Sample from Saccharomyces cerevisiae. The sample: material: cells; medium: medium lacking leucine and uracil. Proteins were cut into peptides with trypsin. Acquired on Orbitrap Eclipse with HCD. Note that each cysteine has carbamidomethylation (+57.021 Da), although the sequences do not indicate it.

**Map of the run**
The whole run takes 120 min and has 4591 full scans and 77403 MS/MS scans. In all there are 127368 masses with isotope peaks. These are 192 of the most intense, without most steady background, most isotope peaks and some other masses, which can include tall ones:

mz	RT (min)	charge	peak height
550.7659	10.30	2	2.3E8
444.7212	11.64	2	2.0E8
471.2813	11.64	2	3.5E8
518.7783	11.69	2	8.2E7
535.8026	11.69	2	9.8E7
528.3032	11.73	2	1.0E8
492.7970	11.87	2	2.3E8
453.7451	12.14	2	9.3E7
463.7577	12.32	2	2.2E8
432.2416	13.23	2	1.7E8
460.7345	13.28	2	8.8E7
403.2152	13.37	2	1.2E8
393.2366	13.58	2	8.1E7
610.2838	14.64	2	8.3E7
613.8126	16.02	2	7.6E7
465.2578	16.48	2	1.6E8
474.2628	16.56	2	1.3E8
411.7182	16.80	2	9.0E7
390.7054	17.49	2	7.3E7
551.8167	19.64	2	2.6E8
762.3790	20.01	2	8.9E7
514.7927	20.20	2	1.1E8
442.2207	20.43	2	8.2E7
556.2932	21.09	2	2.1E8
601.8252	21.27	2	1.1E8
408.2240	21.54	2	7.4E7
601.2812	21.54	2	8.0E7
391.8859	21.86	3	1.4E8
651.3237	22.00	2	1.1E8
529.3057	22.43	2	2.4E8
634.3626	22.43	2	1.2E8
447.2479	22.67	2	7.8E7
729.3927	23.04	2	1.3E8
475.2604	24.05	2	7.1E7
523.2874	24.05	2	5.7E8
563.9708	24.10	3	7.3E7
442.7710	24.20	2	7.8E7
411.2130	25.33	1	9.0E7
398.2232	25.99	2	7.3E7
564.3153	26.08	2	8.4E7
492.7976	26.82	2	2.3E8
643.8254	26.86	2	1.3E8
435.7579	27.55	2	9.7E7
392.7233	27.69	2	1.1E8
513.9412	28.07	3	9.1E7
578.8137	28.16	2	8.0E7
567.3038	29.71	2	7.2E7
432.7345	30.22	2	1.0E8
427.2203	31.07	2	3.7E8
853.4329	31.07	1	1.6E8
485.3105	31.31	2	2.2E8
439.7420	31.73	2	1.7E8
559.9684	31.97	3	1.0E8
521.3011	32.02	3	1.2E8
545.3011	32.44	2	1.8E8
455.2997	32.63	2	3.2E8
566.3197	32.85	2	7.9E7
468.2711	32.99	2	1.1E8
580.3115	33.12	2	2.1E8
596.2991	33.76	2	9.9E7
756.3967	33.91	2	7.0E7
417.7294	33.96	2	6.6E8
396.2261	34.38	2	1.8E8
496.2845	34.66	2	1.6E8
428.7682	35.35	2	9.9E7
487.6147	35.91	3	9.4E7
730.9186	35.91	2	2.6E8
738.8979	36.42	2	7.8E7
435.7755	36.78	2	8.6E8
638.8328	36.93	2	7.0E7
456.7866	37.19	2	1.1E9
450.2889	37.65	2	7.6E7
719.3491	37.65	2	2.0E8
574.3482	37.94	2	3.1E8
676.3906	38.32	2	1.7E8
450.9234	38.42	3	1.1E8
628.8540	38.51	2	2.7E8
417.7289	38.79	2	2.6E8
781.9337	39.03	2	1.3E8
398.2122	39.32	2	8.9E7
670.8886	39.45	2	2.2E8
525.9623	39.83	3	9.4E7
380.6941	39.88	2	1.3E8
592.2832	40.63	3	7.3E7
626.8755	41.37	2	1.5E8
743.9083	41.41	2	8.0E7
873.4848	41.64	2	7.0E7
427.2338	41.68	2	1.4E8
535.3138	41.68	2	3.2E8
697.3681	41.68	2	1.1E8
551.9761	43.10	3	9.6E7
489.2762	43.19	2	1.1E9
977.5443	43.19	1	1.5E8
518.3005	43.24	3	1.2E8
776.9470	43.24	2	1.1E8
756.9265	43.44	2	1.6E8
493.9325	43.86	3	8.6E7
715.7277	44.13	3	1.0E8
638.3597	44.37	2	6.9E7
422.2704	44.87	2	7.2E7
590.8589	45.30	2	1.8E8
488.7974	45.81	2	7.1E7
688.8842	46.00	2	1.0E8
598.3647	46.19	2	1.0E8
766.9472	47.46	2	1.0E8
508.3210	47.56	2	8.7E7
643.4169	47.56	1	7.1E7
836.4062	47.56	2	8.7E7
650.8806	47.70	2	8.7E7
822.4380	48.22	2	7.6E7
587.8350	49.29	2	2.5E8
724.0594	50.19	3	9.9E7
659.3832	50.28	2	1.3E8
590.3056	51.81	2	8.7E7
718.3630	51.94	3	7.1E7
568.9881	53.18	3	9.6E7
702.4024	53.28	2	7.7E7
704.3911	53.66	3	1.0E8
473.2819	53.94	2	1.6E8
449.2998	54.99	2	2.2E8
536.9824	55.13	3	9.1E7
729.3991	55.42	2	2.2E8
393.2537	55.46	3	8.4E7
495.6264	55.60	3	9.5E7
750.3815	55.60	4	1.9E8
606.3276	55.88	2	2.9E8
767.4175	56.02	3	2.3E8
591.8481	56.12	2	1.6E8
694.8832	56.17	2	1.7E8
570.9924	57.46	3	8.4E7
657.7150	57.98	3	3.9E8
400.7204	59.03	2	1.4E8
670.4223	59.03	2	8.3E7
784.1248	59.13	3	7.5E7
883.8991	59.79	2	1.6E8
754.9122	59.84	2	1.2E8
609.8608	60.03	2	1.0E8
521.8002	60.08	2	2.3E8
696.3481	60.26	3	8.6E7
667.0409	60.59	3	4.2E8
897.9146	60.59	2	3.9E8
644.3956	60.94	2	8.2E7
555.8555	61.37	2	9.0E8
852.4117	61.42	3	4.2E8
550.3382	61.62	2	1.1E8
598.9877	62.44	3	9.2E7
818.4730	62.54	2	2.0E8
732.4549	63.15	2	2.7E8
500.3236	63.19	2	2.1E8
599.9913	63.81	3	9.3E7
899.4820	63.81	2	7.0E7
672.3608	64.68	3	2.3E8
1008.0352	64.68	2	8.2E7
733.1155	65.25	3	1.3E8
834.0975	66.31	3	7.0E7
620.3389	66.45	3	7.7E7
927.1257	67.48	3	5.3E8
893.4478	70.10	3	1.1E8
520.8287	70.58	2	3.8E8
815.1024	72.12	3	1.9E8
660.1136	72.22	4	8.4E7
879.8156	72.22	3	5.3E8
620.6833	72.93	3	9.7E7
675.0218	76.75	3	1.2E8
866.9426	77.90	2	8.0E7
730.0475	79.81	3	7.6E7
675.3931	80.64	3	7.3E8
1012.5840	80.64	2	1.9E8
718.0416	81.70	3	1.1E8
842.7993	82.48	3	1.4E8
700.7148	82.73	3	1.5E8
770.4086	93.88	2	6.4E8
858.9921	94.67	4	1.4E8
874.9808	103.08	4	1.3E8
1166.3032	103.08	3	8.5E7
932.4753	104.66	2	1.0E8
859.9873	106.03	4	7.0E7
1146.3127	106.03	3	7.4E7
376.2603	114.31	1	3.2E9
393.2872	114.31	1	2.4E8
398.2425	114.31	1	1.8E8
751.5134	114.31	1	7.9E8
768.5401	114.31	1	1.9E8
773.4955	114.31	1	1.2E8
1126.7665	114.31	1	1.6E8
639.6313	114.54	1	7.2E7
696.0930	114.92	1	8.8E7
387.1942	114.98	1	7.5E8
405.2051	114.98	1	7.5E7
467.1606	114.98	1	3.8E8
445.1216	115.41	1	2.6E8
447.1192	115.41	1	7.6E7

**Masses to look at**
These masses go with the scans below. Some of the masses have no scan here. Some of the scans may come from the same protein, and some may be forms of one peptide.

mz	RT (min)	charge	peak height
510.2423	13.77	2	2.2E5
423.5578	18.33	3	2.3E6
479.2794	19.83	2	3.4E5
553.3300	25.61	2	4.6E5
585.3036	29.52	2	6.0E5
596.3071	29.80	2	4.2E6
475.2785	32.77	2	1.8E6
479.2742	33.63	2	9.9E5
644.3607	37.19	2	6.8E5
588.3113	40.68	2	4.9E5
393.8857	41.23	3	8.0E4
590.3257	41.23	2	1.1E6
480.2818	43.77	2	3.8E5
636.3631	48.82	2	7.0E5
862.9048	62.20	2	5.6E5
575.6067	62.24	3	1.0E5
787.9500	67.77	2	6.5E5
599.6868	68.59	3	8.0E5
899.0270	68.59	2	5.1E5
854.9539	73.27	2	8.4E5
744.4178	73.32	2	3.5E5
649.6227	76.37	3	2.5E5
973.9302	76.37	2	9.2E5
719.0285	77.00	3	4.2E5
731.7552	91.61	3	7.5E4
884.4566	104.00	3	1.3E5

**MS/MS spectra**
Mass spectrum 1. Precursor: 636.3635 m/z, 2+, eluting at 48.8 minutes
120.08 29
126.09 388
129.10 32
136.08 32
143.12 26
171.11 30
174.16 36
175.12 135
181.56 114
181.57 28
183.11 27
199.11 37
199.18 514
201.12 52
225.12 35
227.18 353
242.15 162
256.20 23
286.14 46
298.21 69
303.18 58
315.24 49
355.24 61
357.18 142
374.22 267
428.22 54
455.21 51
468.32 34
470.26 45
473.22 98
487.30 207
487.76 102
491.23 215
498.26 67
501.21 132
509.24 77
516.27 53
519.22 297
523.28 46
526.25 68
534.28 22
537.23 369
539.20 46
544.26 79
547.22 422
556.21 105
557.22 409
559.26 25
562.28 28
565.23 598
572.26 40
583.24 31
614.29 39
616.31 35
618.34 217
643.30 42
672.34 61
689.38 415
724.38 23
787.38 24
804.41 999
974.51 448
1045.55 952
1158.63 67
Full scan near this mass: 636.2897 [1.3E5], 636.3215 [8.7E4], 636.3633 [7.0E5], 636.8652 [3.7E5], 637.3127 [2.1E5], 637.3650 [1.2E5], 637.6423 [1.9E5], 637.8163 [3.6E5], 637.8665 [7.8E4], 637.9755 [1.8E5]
Assignment: LLAK(+42.01)DAMIAQR [confident, 99%]
Protein: Exosome complex exonuclease DIS3 (DIS3, Q08162)
Marked peaks: 804.41 is y7 | 1045.55 is y9 | 199.18 is a2 | 974.51 is y8 | 689.38 is y6 | 126.09 is imm. K(ac)-NH3 | 227.18 is b2 | 374.22 is y3 | 618.34 is y5 | 487.30 is y4 | 242.15 is internal AK(+42.01) | 357.18 is internal AK(+42.01)D | 175.12 is y1 | 487.76 is y8++ | 298.21 is b3 | 1158.63 is y10 | 355.24 is internal LAK(+42.01) | 303.18 is y2 | 428.22 is internal AK(+42.01)DA | 523.28 is y9++ | 286.14 is internal K(+42.01)D | 470.26 is internal LAK(+42.01)D | 468.32 is b4 | 143.12 is imm. K(ac) | 787.38 is y7-NH3

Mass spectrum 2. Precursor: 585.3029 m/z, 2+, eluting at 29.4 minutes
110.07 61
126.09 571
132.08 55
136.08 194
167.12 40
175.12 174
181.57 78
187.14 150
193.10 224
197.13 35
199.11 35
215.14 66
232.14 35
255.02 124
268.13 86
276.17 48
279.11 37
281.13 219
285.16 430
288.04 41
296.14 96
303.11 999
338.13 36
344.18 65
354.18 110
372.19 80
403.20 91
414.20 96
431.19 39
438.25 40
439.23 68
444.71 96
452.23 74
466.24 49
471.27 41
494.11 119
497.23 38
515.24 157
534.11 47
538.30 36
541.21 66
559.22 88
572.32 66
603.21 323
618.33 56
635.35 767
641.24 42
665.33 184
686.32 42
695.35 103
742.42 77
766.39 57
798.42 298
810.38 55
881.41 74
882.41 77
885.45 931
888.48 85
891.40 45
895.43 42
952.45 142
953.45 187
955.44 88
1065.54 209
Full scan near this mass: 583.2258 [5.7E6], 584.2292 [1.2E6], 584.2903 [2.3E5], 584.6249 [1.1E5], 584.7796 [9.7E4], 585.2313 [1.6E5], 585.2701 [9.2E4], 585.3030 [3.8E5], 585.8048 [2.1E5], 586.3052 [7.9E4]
Assignment: NK(+42.01)SYPVYTR [confident, 99%]
Protein: Exosome complex exonuclease DIS3 (DIS3, Q08162)
Marked peaks: 885.45 is y7 | 635.35 is y5 | 126.09 is imm. K(ac)-NH3 | 285.16 is b2 | 798.42 is y6 | 136.08 is imm. Y | 175.12 is y1 | 354.18 is b3-H2O | 268.13 is b4++ | 372.19 is b3 | 439.23 is y3 | 618.33 is y5-NH3 | 276.17 is y2 | 538.30 is y4

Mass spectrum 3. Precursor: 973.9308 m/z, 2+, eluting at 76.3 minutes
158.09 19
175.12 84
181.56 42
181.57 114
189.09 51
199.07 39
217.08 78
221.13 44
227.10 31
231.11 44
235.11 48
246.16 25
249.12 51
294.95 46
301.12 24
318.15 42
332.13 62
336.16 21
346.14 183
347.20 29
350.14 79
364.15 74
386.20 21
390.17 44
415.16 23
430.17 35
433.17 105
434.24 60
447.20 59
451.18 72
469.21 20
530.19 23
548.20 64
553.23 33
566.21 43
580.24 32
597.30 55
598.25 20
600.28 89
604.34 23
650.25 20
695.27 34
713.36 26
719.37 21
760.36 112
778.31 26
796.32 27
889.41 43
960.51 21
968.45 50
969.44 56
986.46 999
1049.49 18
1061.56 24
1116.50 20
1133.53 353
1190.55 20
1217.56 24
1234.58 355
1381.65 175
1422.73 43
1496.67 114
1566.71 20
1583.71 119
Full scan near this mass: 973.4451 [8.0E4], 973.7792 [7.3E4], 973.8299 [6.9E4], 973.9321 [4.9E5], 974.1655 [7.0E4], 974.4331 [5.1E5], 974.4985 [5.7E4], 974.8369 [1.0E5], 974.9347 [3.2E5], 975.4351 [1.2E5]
Assignment: DTFSDFTFPEYYSTAR [confident, 99%]
Protein: Exosome complex exonuclease DIS3 (DIS3, Q08162)
Marked peaks: 986.46 is y8 | 1234.58 is y10 | 1133.53 is y9 | 346.14 is b3-H2O | 1381.65 is y11 | 1583.71 is y13 | 1496.67 is y12 | 760.36 is y6 | 433.17 is b4-H2O | 175.12 is y1 | 350.14 is internal FSD | 217.08 is b2 | 364.15 is b3 | 451.18 is b4 | 548.20 is b5-H2O | 332.13 is internal FSD-H2O | 434.24 is y4 | 969.44 is y8-NH3 | 597.30 is y5 | 189.09 is a2 | 249.12 is internal TF | 968.45 is y8-H2O | 235.11 is internal FS | 231.11 is internal TF-H2O | 221.13 is internal TF-CO | 390.17 is internal PEY | 566.21 is b5 | 889.41 is y7 | 199.07 is b2-H2O | 695.27 is b6-H2O | 553.23 is internal PEYY | 227.10 is internal PE | 347.20 is y3 | 796.32 is b7-H2O | 246.16 is y2 | 1217.56 is y10-NH3 | 336.16 is a3 | 1116.50 is y9-NH3 | 158.09 is y1-NH3

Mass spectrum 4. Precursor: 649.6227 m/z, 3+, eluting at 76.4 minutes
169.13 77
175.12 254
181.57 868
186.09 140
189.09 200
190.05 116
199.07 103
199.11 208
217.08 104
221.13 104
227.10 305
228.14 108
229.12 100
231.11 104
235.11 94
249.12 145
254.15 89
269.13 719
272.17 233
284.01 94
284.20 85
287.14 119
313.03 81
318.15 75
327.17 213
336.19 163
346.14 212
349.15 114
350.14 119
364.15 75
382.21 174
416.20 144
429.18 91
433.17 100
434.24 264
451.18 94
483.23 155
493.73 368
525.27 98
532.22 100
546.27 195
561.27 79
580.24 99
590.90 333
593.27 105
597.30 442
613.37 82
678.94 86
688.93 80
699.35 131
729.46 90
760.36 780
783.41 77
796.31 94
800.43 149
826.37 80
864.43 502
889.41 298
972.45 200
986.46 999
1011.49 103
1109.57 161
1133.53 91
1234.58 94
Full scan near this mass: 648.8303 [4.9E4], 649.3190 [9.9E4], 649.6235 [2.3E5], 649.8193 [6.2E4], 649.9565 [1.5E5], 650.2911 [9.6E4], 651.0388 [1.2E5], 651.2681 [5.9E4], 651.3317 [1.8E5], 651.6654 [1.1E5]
Same neutral mass as scan 3, in a different charge state and at about the same time. Shared peaks include that scan's y1, y4, y5, y6, y7, y8, y9 and y10.
Assignment: DTFSDFTFPEYYSTAR [confident, 99%]
Protein: Exosome complex exonuclease DIS3 (DIS3, Q08162)
Marked peaks: 986.46 is y8 | 760.36 is y6 | 597.30 is y5 | 493.73 is y8++ | 889.41 is y7 | 434.24 is y4 | 175.12 is y1 | 346.14 is b3-H2O | 189.09 is a2 | 350.14 is internal FSD | 217.08 is b2 | 199.07 is b2-H2O | 433.17 is b4-H2O | 796.31 is b7-H2O | 1234.58 is y10 | 451.18 is b4 | 1133.53 is y9 | 364.15 is b3

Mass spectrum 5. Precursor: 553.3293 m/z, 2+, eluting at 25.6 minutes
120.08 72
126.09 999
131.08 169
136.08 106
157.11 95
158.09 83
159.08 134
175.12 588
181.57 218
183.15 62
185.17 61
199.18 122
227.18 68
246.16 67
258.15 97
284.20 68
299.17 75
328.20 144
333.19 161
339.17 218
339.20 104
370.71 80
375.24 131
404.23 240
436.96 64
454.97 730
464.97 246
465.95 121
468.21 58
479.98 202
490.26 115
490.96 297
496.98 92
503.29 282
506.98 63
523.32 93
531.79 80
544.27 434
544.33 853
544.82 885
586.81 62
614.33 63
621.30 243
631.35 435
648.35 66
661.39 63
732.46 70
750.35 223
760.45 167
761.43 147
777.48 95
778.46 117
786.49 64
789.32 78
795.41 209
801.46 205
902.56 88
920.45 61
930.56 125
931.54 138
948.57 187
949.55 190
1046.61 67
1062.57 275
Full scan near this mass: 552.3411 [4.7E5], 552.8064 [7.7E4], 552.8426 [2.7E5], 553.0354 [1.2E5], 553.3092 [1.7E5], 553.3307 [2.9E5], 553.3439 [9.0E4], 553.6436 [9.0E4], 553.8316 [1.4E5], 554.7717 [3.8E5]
Assignment: RYQSILK(+42.01)R [confident, 99%]
Protein: Translocation protein SEC66 (SEC66, P33754)
Marked peaks: 126.09 is imm. K(ac)-NH3 | 544.82 is precursor-NH3++ | 544.33 is precursor-H2O++ | 175.12 is y1 | 949.55 is y7 | 761.43 is b6 | 328.20 is y2-NH3 | 931.54 is b7 | 136.08 is imm. Y | 157.11 is y1-H2O | 158.09 is y1-NH3 | 648.35 is b5 | 786.49 is y6

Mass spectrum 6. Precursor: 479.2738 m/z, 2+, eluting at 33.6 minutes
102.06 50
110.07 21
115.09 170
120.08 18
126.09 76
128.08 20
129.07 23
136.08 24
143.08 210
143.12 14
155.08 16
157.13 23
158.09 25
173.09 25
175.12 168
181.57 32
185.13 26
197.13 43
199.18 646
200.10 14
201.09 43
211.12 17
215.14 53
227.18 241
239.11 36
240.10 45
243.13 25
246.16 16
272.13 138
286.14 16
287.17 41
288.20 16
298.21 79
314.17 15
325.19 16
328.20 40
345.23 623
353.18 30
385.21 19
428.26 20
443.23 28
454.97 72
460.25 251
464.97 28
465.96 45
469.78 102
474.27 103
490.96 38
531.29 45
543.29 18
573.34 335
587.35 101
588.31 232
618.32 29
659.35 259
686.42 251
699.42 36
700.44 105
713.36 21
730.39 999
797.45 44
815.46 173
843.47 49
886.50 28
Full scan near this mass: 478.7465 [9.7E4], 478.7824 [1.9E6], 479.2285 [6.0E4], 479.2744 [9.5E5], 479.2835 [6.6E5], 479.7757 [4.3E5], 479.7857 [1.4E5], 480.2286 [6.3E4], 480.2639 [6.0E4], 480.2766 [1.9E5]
Assignment: AAELLDK(+42.01)R [confident, 99%]
Protein: Exosome complex exonuclease DIS3 (DIS3, Q08162)
Marked peaks: 345.23 is y2 | 573.34 is y4 | 460.25 is y3 | 686.42 is y5 | 143.08 is b2 | 815.46 is y6 | 115.09 is a2 | 175.12 is y1 | 272.13 is b3 | 126.09 is imm. K(ac)-NH3 | 102.06 is imm. E | 797.45 is y6-H2O | 287.17 is y4++ | 328.20 is y2-NH3 | 443.23 is y3-NH3 | 886.50 is y7 | 158.09 is y1-NH3 | 385.21 is b4 | 314.17 is internal AEL | 143.12 is imm. K(ac)

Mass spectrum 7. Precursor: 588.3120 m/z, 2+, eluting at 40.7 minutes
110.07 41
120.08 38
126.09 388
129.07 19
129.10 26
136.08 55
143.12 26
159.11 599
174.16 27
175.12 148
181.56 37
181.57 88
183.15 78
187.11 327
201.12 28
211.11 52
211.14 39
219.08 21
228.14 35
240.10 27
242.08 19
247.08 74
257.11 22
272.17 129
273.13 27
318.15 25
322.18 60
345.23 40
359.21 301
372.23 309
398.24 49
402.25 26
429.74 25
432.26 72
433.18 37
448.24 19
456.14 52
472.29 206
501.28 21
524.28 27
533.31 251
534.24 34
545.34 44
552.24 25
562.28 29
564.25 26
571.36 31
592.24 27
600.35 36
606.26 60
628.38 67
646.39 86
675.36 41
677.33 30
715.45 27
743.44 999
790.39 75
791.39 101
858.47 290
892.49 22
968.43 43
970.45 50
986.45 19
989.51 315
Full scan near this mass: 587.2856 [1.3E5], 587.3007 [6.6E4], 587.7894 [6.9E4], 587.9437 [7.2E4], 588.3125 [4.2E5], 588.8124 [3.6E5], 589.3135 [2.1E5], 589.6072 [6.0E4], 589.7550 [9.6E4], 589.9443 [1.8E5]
Assignment: SVMDPITSK(+42.01)R [confident, 99%]
Protein: Exosome complex exonuclease DIS3 (DIS3, Q08162)
Marked peaks: 743.44 is y6 | 159.11 is a2 | 126.09 is imm. K(ac)-NH3 | 187.11 is b2 | 989.51 is y8 | 372.23 is y6++ | 858.47 is y7 | 533.31 is y4 | 175.12 is y1 | 646.39 is y5 | 183.15 is internal PI-CO | 247.08 is internal MD | 432.26 is y3 | 628.38 is y5-H2O | 345.23 is y2 | 211.14 is internal PI | 433.18 is b4 | 143.12 is imm. K(ac) | 318.15 is b3 | 429.74 is y7++ | 219.08 is internal MD-CO

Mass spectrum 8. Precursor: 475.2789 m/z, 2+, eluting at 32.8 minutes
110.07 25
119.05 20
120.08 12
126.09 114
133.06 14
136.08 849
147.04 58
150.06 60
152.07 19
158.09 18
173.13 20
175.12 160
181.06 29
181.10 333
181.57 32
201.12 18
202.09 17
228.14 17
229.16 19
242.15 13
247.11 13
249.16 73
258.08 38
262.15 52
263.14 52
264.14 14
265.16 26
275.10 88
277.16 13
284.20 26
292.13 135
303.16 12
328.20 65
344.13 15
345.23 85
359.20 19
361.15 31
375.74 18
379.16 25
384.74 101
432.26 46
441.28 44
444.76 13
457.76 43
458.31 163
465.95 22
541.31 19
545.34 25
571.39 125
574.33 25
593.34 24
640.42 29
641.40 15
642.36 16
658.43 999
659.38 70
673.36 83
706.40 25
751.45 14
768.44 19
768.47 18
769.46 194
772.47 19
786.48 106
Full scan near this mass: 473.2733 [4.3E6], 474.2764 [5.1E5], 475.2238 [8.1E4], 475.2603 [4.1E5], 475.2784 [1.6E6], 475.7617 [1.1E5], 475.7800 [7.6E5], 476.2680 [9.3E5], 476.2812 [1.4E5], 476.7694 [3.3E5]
Assignment: YQSILK(+42.01)R [confident, 99%]
Protein: Translocation protein SEC66 (SEC66, P33754)
Marked peaks: 658.43 is y5 | 136.08 is imm. Y | 769.46 is y6-NH3 | 458.31 is y3 | 175.12 is y1 | 292.13 is b2 | 571.39 is y4 | 126.09 is imm. K(ac)-NH3 | 786.48 is y6 | 384.74 is y6-H2O++ | 275.10 is b2-NH3 | 345.23 is y2 | 328.20 is y2-NH3 | 441.28 is y3-NH3 | 361.15 is b3-H2O | 640.42 is y5-H2O | 284.20 is internal LK(+42.01) | 379.16 is b3 | 173.13 is internal SI-CO | 201.12 is internal SI | 768.47 is y6-H2O | 158.09 is y1-NH3 | 641.40 is y5-NH3 | 264.14 is a2

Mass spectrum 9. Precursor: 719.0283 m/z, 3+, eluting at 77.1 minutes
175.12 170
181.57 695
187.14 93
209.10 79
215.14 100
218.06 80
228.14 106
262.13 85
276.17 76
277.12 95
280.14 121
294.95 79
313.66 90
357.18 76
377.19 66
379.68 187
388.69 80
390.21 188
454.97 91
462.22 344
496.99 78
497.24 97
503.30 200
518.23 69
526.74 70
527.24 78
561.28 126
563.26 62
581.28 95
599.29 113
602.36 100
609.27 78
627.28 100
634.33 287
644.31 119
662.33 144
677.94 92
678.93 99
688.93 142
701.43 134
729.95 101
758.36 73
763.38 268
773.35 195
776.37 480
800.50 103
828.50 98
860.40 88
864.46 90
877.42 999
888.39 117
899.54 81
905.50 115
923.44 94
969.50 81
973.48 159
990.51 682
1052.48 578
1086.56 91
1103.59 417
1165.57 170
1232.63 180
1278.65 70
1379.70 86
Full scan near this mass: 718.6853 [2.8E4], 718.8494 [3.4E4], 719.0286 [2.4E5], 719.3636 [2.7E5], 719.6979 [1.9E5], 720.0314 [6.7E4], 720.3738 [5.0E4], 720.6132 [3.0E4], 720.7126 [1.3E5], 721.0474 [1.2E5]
Assignment: HAAPPSTNFEILNEMLNTR [confident, 99%]
Protein: Exosome complex exonuclease DIS3 (DIS3, Q08162)
Marked peaks: 877.42 is y7 | 990.51 is y8 | 1052.48 is b10 | 776.37 is b8 | 1103.59 is y9 | 462.22 is b9++ | 634.33 is y5 | 763.38 is y6 | 503.30 is y4 | 390.21 is y3 | 379.68 is b8-H2O++ | 1232.63 is y10 | 1165.57 is b11 | 175.12 is y1 | 973.48 is y8-NH3 | 662.33 is b7 | 561.28 is b6 | 280.14 is b3 | 644.31 is b7-H2O | 228.14 is internal LN | 497.24 is internal PPSTN | 277.12 is internal FE | 923.44 is b9 | 1086.56 is y9-NH3 | 860.40 is y7-NH3 | 1379.70 is y11 | 262.13 is b3-H2O | 388.69 is b8++ | 209.10 is b2 | 527.24 is b10++ 13C | 357.18 is internal LNE | 276.17 is y2 | 758.36 is b8-H2O | 1278.65 is b12 | 526.74 is b10++ | 518.23 is b10-NH3++ | 377.19 is b4

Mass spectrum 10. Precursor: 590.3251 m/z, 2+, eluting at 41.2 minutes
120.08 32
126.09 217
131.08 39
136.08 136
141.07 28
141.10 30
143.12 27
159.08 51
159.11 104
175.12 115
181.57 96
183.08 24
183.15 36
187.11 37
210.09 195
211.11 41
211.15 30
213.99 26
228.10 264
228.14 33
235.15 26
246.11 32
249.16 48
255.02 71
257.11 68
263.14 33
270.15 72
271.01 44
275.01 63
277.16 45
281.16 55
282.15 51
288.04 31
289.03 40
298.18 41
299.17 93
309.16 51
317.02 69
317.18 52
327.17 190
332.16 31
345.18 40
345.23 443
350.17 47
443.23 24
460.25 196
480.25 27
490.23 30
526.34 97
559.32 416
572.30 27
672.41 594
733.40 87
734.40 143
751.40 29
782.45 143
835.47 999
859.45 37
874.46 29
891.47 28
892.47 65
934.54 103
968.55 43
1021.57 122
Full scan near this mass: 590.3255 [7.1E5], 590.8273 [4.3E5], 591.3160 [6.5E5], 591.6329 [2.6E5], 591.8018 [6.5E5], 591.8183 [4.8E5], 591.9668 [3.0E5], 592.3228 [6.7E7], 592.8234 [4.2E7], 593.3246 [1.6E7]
Assignment: GTSVYLVDK(+42.01)R [confident, 99%]
Protein: Exosome complex exonuclease DIS3 (DIS3, Q08162)
Marked peaks: 835.47 is y6 | 672.41 is y5 | 345.23 is y2 | 559.32 is y4 | 228.10 is b3-H2O | 126.09 is imm. K(ac)-NH3 | 460.25 is y3 | 327.17 is b4-H2O | 136.08 is imm. Y | 1021.57 is y8 | 175.12 is y1 | 159.11 is internal SV-CO | 934.54 is y7 | 317.18 is a4 | 159.08 is b2 | 249.16 is internal YL-CO | 350.17 is internal SVY | 277.16 is internal YL | 345.18 is b4 | 131.08 is a2 | 187.11 is internal SV | 263.14 is internal VY | 246.11 is b3 | 332.16 is internal SVY-H2O | 490.23 is b5-H2O | 141.07 is b2-H2O | 143.12 is imm. K(ac) | 235.15 is internal VY-CO | 443.23 is y3-NH3

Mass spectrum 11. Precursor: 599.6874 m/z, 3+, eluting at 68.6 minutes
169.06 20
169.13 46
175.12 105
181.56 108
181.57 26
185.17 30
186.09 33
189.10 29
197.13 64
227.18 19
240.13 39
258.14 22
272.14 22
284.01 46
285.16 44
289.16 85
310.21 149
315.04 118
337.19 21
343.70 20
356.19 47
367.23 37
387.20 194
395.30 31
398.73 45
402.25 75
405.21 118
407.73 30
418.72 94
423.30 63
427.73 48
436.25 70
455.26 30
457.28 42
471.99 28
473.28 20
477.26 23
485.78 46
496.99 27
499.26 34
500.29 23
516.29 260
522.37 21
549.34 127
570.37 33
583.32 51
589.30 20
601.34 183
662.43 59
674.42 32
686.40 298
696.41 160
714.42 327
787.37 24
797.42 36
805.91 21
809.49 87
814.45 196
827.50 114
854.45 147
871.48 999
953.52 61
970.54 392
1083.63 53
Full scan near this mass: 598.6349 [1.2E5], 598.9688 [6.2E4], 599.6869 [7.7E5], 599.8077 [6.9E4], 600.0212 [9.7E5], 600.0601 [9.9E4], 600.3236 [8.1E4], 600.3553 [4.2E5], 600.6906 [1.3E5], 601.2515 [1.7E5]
Assignment: FSK(+42.01)PVLIVGQK(+42.01)NLNR [probable, 90%]
Protein: Exosome complex exonuclease DIS3 (DIS3, Q08162)
Marked peaks: 871.48 is y7 | 970.54 is y8 | 714.42 is b6 | 686.40 is y5 | 516.29 is y4 | 814.45 is y6 | 387.20 is b3-H2O | 601.34 is b5 | 696.41 is b6-H2O | 310.21 is internal PVL | 854.45 is y7-NH3 | 405.21 is b3 | 827.50 is b7 | 175.12 is y1 | 809.49 is b7-H2O | 289.16 is y2 | 402.25 is y3 | 197.13 is internal PV | 423.30 is internal PVLI | 953.52 is y8-NH3 | 1083.63 is y9 | 583.32 is b5-H2O | 427.73 is y7-NH3++ | 356.19 is internal GQK(+42.01) | 169.13 is internal PV-CO | 485.78 is y8++ | 285.16 is internal K(+42.01)N | 240.13 is internal SK(+42.01)-H2O | 367.23 is internal K(+42.01)PV | 797.42 is y6-NH3 | 499.26 is y4-NH3 | 186.09 is internal GQ | 407.73 is y6++ | 455.26 is internal VGQK(+42.01) | 477.26 is y8-NH3++ | 272.14 is y2-NH3 | 258.14 is internal SK(+42.01) | 522.37 is internal PVLIV | 343.70 is y5++ | 227.18 is internal LI

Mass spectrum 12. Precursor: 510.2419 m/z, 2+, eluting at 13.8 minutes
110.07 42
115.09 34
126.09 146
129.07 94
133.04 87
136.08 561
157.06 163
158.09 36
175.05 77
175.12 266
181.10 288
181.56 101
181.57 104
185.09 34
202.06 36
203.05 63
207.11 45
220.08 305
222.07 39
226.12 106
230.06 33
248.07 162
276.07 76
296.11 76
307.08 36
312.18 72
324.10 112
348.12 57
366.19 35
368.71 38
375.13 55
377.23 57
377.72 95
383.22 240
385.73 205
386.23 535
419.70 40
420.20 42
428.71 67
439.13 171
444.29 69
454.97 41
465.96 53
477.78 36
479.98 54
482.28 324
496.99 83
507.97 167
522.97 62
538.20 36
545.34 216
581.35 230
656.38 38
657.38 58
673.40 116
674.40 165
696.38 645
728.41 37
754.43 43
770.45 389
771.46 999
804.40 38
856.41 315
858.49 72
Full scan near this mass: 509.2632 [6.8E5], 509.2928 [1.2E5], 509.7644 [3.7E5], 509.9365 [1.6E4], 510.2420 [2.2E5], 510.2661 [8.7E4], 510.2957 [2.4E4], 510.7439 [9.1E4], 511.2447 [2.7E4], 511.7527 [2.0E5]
Assignment: YCDVVAHR [confident, 99%]
Protein: Exosome complex exonuclease DIS3 (DIS3, Q08162)
Marked peaks: 696.38 is y6 | 136.08 is imm. Y | 482.28 is y4 | 856.41 is y7 | 175.12 is y1 | 383.22 is y3 | 581.35 is y5 | 439.13 is b3 | 324.10 is b2 | 133.04 is imm. C(cam) | 296.11 is a2 | 312.18 is y2 | 428.71 is y7++ | 375.13 is internal CDV | 110.07 is imm. H | 420.20 is y7-NH3++ | 419.70 is y7-H2O++ | 538.20 is b4 | 158.09 is y1-NH3 | 366.19 is y3-NH3

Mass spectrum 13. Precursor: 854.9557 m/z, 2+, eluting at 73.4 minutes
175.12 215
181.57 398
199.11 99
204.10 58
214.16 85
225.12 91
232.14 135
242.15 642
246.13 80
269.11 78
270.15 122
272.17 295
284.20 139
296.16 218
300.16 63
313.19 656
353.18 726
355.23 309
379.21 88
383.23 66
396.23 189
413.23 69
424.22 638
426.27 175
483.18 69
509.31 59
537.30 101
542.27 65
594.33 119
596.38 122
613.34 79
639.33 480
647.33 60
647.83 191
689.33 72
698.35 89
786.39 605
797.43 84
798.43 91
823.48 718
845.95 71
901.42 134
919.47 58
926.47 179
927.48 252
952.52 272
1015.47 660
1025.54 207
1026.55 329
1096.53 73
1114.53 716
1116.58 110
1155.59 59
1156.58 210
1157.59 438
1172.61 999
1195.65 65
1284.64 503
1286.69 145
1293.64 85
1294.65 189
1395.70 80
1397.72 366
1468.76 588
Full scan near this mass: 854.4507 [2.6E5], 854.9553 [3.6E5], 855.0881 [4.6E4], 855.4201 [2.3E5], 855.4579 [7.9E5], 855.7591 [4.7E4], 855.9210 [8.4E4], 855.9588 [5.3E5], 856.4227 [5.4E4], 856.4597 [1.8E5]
Assignment: (-17.03)-QLAGAIGYEPLSLTHR [confident, 99%]
Protein: Exosome complex exonuclease DIS3 (DIS3, Q08162)
Marked peaks: 1172.61 is y10 | 353.18 is b4 | 823.48 is y7 | 313.19 is internal LAGA | 242.15 is internal LAG | 424.22 is b5 | 1397.72 is b14 | 952.52 is y8 | 296.16 is b3 | 175.12 is y1 | 396.23 is a5 | 594.33 is b7 | 537.30 is b6 | 225.12 is b2 | 613.34 is y5 | 845.95 is precursor-H2O++ | 413.23 is y3 | 509.31 is a6 | 1155.59 is y10-NH3

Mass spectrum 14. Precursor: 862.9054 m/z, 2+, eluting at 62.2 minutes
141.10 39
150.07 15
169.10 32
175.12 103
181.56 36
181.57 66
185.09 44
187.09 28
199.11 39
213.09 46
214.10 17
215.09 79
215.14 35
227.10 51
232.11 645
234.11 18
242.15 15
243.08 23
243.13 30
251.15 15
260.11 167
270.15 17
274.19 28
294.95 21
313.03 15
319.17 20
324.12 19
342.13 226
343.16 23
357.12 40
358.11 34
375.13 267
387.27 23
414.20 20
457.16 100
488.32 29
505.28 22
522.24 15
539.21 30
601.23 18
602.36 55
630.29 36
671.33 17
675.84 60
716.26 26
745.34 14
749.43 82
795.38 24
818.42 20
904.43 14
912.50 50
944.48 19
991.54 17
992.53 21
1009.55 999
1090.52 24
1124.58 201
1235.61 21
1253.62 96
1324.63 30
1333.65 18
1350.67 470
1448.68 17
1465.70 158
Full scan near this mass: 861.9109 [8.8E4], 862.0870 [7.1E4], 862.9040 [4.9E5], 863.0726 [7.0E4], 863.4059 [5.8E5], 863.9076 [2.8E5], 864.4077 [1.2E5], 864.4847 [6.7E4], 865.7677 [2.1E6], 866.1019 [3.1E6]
Assignment: CVDPEDPYFNTLVR [confident, 99%]
Protein: Exosome complex exonuclease DIS3 (DIS3, Q08162)
Marked peaks: 1009.55 is y8 | 232.11 is a2 | 1350.67 is y11 | 375.13 is b3 | 342.13 is internal DPE | 1124.58 is y9 | 260.11 is b2 | 1465.70 is y12 | 175.12 is y1 | 457.16 is internal DPED | 1253.62 is y10 | 749.43 is y6 | 675.84 is y11++ | 602.36 is y5 | 227.10 is internal PE | 912.50 is y7 | 213.09 is internal DP | 185.09 is internal DP-CO | 357.12 is b3-H2O | 199.11 is internal PE-CO | 215.14 is internal TL | 488.32 is y4 | 274.19 is y2 | 716.26 is b6 | 387.27 is y3 | 505.28 is y8++ | 1235.61 is y10-H2O | 992.53 is y8-NH3 | 324.12 is internal DPE-H2O | 601.23 is b5 | 1333.65 is y11-NH3 | 991.54 is y8-H2O | 1448.68 is y12-NH3 | 522.24 is internal PYFN

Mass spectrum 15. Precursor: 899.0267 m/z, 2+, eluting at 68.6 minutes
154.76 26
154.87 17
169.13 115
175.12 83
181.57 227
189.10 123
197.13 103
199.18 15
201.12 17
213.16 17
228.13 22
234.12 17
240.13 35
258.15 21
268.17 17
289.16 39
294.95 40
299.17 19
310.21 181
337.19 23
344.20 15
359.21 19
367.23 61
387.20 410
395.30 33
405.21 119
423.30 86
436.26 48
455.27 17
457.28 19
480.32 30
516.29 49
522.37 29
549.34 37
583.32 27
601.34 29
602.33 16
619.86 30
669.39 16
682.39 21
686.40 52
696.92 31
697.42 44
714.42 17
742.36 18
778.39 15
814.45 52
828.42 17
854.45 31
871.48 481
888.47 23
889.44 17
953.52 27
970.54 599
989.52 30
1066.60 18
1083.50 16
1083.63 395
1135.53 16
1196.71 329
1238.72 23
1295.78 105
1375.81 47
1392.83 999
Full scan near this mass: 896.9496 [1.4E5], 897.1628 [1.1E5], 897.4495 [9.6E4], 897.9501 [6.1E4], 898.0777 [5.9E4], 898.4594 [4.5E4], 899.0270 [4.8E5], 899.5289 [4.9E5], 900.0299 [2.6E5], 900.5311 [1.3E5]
The same neutral mass as scan 11, at another charge and at about the same time. The peaks in common include that scan's y1, y2, y4, y5, y6, y7, y8 and y9.
Assignment: FSK(+42.01)PVLIVGQK(+42.01)NLNR [probable, 90%]
Protein: Exosome complex exonuclease DIS3 (DIS3, Q08162)
Marked peaks: 1392.83 is y12 | 970.54 is y8 | 871.48 is y7 | 387.20 is b3-H2O | 1083.63 is y9 | 1196.71 is y10 | 310.21 is internal PVL | 405.21 is b3 | 169.13 is internal PV-CO | 1295.78 is y11 | 197.13 is internal PV | 423.30 is internal PVLI | 175.12 is y1 | 367.23 is internal K(+42.01)PV | 686.40 is y5 | 814.45 is y6 | 516.29 is y4 | 1375.81 is y12-NH3 | 697.42 is y12++ 13C | 289.16 is y2 | 240.13 is internal SK(+42.01)-H2O | 854.45 is y7-NH3 | 696.92 is y12++ | 480.32 is internal K(+42.01)PVL | 601.34 is b5 | 522.37 is internal PVLIV | 583.32 is b5-H2O | 953.52 is y8-NH3 | 228.13 is internal NL | 258.15 is internal SK(+42.01) | 299.17 is internal QK(+42.01) | 1066.60 is y9-NH3 | 213.16 is internal VL | 455.27 is internal VGQK(+42.01) | 268.17 is internal K(+42.01)P | 714.42 is b6

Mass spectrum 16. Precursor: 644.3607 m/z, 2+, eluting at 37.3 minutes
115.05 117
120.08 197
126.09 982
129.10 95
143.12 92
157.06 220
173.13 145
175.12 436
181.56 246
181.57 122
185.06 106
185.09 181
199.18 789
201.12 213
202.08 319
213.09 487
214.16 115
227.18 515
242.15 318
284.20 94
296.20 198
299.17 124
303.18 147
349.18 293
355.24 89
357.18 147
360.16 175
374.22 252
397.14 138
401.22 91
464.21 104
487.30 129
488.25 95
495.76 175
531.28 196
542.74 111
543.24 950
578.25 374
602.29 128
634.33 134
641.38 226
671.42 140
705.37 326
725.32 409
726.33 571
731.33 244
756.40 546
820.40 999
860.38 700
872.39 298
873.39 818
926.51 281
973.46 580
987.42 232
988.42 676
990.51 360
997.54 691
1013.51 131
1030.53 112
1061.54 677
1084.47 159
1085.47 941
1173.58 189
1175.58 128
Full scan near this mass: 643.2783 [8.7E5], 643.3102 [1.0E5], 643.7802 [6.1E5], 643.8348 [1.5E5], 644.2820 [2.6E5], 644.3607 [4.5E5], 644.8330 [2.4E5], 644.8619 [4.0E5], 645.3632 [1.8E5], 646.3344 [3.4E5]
Compared with scan 1, the neutral mass is about 15.99 Da heavier. Recurring here: scan 1's b2, y1, y2, y3 and y4. Moved by the same mass, divided by the ion's charge: that scan's y5 to 634.33, y6 to 705.37, y7 to 820.40, y8 to 990.51, y8++ to 495.76.
Assignment: LLAK(+42.01)DAM(+15.99)IAQR [confident, 99%]
Protein: Exosome complex exonuclease DIS3 (DIS3, Q08162)
Marked peaks: 820.40 is y7 | 126.09 is imm. K(ac)-NH3 | 199.18 is a2 | 997.54 is y9-CH4SO | 1061.54 is y9 | 756.40 is y7-CH4SO | 227.18 is b2 | 175.12 is y1 | 990.51 is y8 | 705.37 is y6 | 926.51 is y8-CH4SO | 374.22 is y3 | 641.38 is y6-CH4SO | 531.28 is y9++ | 495.76 is y8++ | 303.18 is y2 | 357.18 is internal AK(+42.01)D | 634.33 is y5 | 487.30 is y4 | 143.12 is imm. K(ac) | 401.22 is b7++ | 355.24 is internal LAK(+42.01)

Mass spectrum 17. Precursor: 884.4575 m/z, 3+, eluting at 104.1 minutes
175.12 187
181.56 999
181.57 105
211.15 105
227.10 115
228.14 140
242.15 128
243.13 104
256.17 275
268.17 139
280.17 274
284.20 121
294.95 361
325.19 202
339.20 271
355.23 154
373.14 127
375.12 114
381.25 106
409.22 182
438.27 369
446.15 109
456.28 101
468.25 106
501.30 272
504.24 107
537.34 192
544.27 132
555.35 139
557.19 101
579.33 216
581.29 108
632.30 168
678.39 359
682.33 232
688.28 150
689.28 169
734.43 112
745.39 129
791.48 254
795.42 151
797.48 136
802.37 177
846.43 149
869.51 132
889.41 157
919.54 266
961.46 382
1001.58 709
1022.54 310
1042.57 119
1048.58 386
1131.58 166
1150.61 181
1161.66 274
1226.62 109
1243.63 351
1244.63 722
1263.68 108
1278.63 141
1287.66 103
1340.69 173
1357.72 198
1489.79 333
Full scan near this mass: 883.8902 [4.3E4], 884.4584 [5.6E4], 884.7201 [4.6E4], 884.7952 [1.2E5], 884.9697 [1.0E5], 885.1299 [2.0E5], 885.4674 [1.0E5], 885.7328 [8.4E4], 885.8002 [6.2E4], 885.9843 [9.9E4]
Assignment: FETEVK(+42.01)LIELEFK(+42.01)DTLQEAER [unlikely, 35%]
Protein: Translocation protein SEC66 (SEC66, P33754), if the peptide is right
Marked peaks: 961.46 is y8 | 1243.63 is y20-H2O++ | 175.12 is y1 | 632.30 is y5 | 846.43 is y7 | 1278.63 is y10 | 745.39 is y6 | 504.24 is y4

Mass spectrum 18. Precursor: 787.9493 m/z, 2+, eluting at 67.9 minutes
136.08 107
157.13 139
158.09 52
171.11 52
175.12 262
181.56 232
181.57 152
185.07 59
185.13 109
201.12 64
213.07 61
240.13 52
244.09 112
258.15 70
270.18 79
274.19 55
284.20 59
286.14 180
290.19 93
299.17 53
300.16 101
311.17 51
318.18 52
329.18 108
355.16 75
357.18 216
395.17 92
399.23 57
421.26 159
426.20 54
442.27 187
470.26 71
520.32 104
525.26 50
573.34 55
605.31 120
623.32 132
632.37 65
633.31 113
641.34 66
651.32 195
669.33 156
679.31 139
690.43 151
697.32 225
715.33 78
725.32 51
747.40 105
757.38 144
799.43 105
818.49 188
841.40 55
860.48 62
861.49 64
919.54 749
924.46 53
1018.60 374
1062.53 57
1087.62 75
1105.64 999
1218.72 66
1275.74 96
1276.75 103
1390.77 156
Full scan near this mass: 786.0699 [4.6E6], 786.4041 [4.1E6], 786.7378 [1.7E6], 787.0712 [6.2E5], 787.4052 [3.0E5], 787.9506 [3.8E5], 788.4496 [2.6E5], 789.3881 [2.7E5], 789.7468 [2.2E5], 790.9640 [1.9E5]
Assignment: LADGLSVTQK(+42.01)VFVR [confident, 99%]
Protein: Exosome complex exonuclease DIS3 (DIS3, Q08162)
Marked peaks: 1105.64 is y9 | 919.54 is y7 | 1018.60 is y8 | 175.12 is y1 | 357.18 is b4 | 818.49 is y6 | 442.27 is a5 | 286.14 is internal DGL | 421.26 is y3 | 1390.77 is y12 | 690.43 is y5 | 157.13 is a2 | 244.09 is internal ADG | 185.13 is b2 | 329.18 is a4 | 520.32 is y4 | 1276.75 is y11 13C | 300.16 is b3 | 1275.74 is y11 | 270.18 is internal K(+42.01)V | 1087.62 is y9-H2O | 470.26 is b5 | 258.15 is internal GLS | 1218.72 is y10 | 201.12 is internal LS | 274.19 is y2 | 299.17 is internal QK(+42.01) | 240.13 is internal GLS-H2O | 158.09 is y1-NH3 | 171.11 is internal GL

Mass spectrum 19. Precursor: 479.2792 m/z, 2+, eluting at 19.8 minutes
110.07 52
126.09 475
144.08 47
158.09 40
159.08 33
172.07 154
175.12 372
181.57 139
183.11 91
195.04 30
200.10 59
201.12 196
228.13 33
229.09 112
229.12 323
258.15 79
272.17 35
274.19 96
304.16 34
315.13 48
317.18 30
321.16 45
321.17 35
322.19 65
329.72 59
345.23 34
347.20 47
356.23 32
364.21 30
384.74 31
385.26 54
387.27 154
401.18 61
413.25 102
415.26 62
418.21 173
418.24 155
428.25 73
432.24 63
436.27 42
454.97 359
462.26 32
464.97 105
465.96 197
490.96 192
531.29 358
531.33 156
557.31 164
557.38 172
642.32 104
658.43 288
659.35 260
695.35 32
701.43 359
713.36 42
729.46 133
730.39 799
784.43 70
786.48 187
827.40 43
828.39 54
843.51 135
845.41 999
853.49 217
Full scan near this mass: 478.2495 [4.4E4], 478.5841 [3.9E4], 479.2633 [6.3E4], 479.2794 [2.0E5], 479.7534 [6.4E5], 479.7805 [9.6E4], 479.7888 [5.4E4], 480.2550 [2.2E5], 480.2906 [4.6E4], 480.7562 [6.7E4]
Assignment: NGGATK(+42.01)IVR [confident, 99%]
Protein: Exosome complex exonuclease DIS3 (DIS3, Q08162)
Marked peaks: 126.09 is imm. K(ac)-NH3 | 175.12 is y1 | 658.43 is y5 | 786.48 is y7 | 557.38 is y4 | 387.27 is y3 | 172.07 is b2 | 843.51 is y8 | 729.46 is y6 | 229.09 is b3 | 413.25 is y8-H2O++ | 274.19 is y2 | 401.18 is b5 | 329.72 is y5++ | 144.08 is a2 | 158.09 is y1-NH3 | 356.23 is y6-H2O++ | 384.74 is y7-H2O++

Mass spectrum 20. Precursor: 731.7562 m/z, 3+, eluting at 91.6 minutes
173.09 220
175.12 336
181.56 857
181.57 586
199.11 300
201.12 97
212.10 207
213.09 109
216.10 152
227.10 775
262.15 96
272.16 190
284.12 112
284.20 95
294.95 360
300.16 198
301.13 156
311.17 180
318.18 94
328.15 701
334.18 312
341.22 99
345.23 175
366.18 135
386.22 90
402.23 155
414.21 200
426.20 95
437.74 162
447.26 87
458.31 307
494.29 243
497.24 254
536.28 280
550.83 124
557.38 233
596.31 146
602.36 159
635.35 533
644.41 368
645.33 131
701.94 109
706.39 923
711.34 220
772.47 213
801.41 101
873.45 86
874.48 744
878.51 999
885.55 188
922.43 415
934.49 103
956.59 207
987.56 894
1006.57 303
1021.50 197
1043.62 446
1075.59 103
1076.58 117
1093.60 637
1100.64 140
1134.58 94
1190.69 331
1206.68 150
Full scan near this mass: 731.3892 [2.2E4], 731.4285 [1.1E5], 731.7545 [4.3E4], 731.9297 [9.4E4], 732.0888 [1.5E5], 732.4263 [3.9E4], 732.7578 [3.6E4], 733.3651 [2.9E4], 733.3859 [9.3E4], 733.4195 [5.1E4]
Assignment: DLHK(+42.01)VAPAILSQFSSVIK(+42.01)R [probable, 90%]
Protein: Amino-acid acetyltransferase, mitochondrial (ARG2, P40360)
Marked peaks: 878.51 is y7 | 706.39 is b6 | 987.56 is b9 | 874.48 is b8 | 1093.60 is y9 | 635.35 is b5 | 644.41 is y5 | 175.12 is y1 | 458.31 is y3 | 1006.57 is y8 | 536.28 is b4 | 494.29 is b9++ | 557.38 is y4 | 345.23 is y2 | 437.74 is b8++ | 402.23 is b7++ | 216.10 is internal SQ | 1206.68 is y10 | 1100.64 is b10 | 366.18 is b3 | 550.83 is b10++ | 1076.58 is y9-NH3 | 1075.59 is y9-H2O | 341.22 is internal K(+42.01)VA | 201.12 is a2 | 284.20 is internal IK(+42.01) | 318.18 is b5++

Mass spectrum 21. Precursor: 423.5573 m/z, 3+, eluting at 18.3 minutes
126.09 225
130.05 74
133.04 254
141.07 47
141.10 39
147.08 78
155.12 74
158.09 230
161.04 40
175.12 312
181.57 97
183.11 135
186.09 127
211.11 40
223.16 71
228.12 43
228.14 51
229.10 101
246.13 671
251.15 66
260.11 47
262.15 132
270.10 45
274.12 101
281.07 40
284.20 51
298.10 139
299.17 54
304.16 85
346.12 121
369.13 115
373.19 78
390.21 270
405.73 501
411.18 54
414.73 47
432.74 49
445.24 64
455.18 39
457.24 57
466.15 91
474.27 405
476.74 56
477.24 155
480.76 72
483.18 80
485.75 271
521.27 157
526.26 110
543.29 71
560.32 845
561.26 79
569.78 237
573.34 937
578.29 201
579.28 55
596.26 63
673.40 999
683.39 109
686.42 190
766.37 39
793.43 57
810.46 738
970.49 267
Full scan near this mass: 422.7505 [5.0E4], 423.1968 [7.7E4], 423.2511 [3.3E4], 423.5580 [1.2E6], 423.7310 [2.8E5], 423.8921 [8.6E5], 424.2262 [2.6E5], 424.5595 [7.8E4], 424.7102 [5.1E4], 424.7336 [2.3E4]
Assignment: no reliable match

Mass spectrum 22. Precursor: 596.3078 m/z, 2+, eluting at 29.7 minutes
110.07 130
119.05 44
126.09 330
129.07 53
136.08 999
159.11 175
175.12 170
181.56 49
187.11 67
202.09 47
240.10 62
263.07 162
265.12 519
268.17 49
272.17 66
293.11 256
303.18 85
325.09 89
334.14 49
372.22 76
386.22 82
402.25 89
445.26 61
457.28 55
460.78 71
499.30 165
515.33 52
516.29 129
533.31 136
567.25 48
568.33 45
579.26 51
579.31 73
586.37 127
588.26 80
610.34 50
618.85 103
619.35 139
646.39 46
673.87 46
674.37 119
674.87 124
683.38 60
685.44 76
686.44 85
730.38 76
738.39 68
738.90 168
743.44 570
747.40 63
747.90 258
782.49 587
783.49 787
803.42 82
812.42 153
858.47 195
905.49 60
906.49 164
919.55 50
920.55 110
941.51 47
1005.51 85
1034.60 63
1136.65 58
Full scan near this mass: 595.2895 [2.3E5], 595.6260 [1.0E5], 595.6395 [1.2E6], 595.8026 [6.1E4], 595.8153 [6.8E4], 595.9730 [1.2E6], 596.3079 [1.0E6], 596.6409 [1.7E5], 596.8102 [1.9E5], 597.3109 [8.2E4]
Relative to scan 7, this peptide measures about 15.99 Da heavier. Recurring here: that scan's b2, y1, y4, y5, y6, y6++ and y7. Moved by the same mass: that scan's b3 to 334.14, y8 to 1005.51.
Assignment: SVM(+15.99)DPITSK(+42.01)R [confident, 99%]
Protein: Exosome complex exonuclease DIS3 (DIS3, Q08162)
Marked peaks: 743.44 is y6 | 126.09 is imm. K(ac)-NH3 | 858.47 is y7 | 159.11 is a2 | 175.12 is y1 | 533.31 is y4 | 1005.51 is y8 | 372.22 is y6++ | 187.11 is b2 | 334.14 is b3 | 941.51 is y8-CH4SO | 646.39 is y5

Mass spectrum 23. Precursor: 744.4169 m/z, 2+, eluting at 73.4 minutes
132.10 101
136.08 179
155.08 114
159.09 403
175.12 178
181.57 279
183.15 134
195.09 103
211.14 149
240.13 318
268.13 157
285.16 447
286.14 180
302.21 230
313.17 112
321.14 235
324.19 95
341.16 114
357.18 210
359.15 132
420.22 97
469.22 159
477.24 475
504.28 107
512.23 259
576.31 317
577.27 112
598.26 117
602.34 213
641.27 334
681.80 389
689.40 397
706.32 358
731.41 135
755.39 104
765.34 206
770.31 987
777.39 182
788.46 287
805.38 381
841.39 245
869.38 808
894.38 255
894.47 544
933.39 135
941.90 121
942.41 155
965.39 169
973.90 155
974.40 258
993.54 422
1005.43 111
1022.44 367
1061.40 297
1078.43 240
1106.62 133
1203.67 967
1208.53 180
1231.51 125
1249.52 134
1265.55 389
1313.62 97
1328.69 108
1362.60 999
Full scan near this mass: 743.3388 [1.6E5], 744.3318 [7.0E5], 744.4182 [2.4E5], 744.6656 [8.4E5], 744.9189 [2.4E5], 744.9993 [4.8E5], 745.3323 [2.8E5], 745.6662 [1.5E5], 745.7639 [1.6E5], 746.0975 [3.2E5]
Assignment: K(+42.01)NPLVYNLLTDR [confident, 99%]
Protein: Amino-acid acetyltransferase, mitochondrial (ARG2, P40360)
Marked peaks: 1203.67 is y10 | 894.47 is y7 | 285.16 is b2 | 993.54 is y8 | 602.34 is y10++ | 136.08 is imm. Y | 175.12 is y1 | 268.13 is b2-NH3 | 731.41 is y6 | 1106.62 is y9 | 504.28 is y4

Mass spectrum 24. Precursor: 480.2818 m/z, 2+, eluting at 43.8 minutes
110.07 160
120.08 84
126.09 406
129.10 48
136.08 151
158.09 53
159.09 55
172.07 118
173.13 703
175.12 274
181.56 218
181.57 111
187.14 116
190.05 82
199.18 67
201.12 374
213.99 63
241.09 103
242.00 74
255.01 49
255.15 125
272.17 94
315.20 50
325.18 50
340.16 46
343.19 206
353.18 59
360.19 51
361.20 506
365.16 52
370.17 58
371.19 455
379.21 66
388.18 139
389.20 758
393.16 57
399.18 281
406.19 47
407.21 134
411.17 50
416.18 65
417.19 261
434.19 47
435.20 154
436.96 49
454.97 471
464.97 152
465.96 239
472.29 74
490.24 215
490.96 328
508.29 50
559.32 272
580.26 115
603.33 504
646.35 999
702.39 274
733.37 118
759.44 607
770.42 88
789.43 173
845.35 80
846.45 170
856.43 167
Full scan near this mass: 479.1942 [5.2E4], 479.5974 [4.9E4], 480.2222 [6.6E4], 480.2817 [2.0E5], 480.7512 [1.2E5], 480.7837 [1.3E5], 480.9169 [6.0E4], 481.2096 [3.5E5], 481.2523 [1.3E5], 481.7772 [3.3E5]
Assignment: SLISSSLPR [confident, 99%]
Protein: Amino-acid acetyltransferase, mitochondrial (ARG2, P40360)
Marked peaks: 646.35 is y6 | 173.13 is a2 | 759.44 is y7 | 201.12 is b2 | 175.12 is y1 | 559.32 is y5 | 255.15 is y2-NH3 | 272.17 is y2 | 472.29 is y4 | 158.09 is y1-NH3
Probable co-eluting peptide: NGSVLEWR, charge 2, m/z 480.75; its peaks: 172.07 is b2 | 361.20 is y2 | 490.24 is y3 | 603.33 is y4 | 702.39 is y5 | 789.43 is y6 | 846.45 is y7

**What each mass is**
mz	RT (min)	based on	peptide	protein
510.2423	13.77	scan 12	YCDVVAHR	DIS3
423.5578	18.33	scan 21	no label	-
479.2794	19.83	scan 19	NGGATK(+42.01)IVR	DIS3
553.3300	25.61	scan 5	RYQSILK(+42.01)R	SEC66
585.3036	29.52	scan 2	NK(+42.01)SYPVYTR	DIS3
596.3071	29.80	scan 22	SVM(+15.99)DPITSK(+42.01)R	DIS3
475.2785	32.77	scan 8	YQSILK(+42.01)R	SEC66
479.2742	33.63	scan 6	AAELLDK(+42.01)R	DIS3
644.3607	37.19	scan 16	LLAK(+42.01)DAM(+15.99)IAQR	DIS3
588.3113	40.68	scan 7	SVMDPITSK(+42.01)R	DIS3
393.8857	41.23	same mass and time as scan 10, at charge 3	GTSVYLVDK(+42.01)R	DIS3
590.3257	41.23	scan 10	GTSVYLVDK(+42.01)R	DIS3
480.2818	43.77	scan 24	SLISSSLPR	ARG2
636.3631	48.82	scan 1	LLAK(+42.01)DAMIAQR	DIS3
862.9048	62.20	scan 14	CVDPEDPYFNTLVR	DIS3
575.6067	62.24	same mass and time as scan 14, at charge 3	CVDPEDPYFNTLVR	DIS3
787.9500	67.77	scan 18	LADGLSVTQK(+42.01)VFVR	DIS3
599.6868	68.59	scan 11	FSK(+42.01)PVLIVGQK(+42.01)NLNR	DIS3
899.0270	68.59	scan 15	FSK(+42.01)PVLIVGQK(+42.01)NLNR	DIS3
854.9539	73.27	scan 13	(-17.03)-QLAGAIGYEPLSLTHR	DIS3
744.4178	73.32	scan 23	K(+42.01)NPLVYNLLTDR	ARG2
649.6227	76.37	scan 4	DTFSDFTFPEYYSTAR	DIS3
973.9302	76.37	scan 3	DTFSDFTFPEYYSTAR	DIS3
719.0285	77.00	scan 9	HAAPPSTNFEILNEMLNTR	DIS3
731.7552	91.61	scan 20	DLHK(+42.01)VAPAILSQFSSVIK(+42.01)R	ARG2
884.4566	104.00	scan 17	FETEVK(+42.01)LIELEFK(+42.01)DTLQEAER (only a guess)	SEC66, if the peptide is right

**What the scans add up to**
- Scans 1, 2, 3, 4, 6, 7, 9, 10, 11, 12, 13, 14, 15, 16, 18, 19 and 22: 13 peptides of Exosome complex exonuclease DIS3 (DIS3, Q08162). These scans cover residues 13-26, 29-37, 123-131, 248-263, 295-309, 372-382, 441-448, 591-600, 755-773, 793-806, 849-872 and 985-994 of its 1001 residues.
- Scans 5 and 8: 2 peptides of Translocation protein SEC66 (SEC66, P33754). These scans cover residues 179-186 of its 206 residues. Scan 17 may belong here too.
- Scans 20, 23 and 24: 3 peptides of Amino-acid acetyltransferase, mitochondrial (ARG2, P40360). These scans cover residues 59-77 and 297-317 of its 574 residues.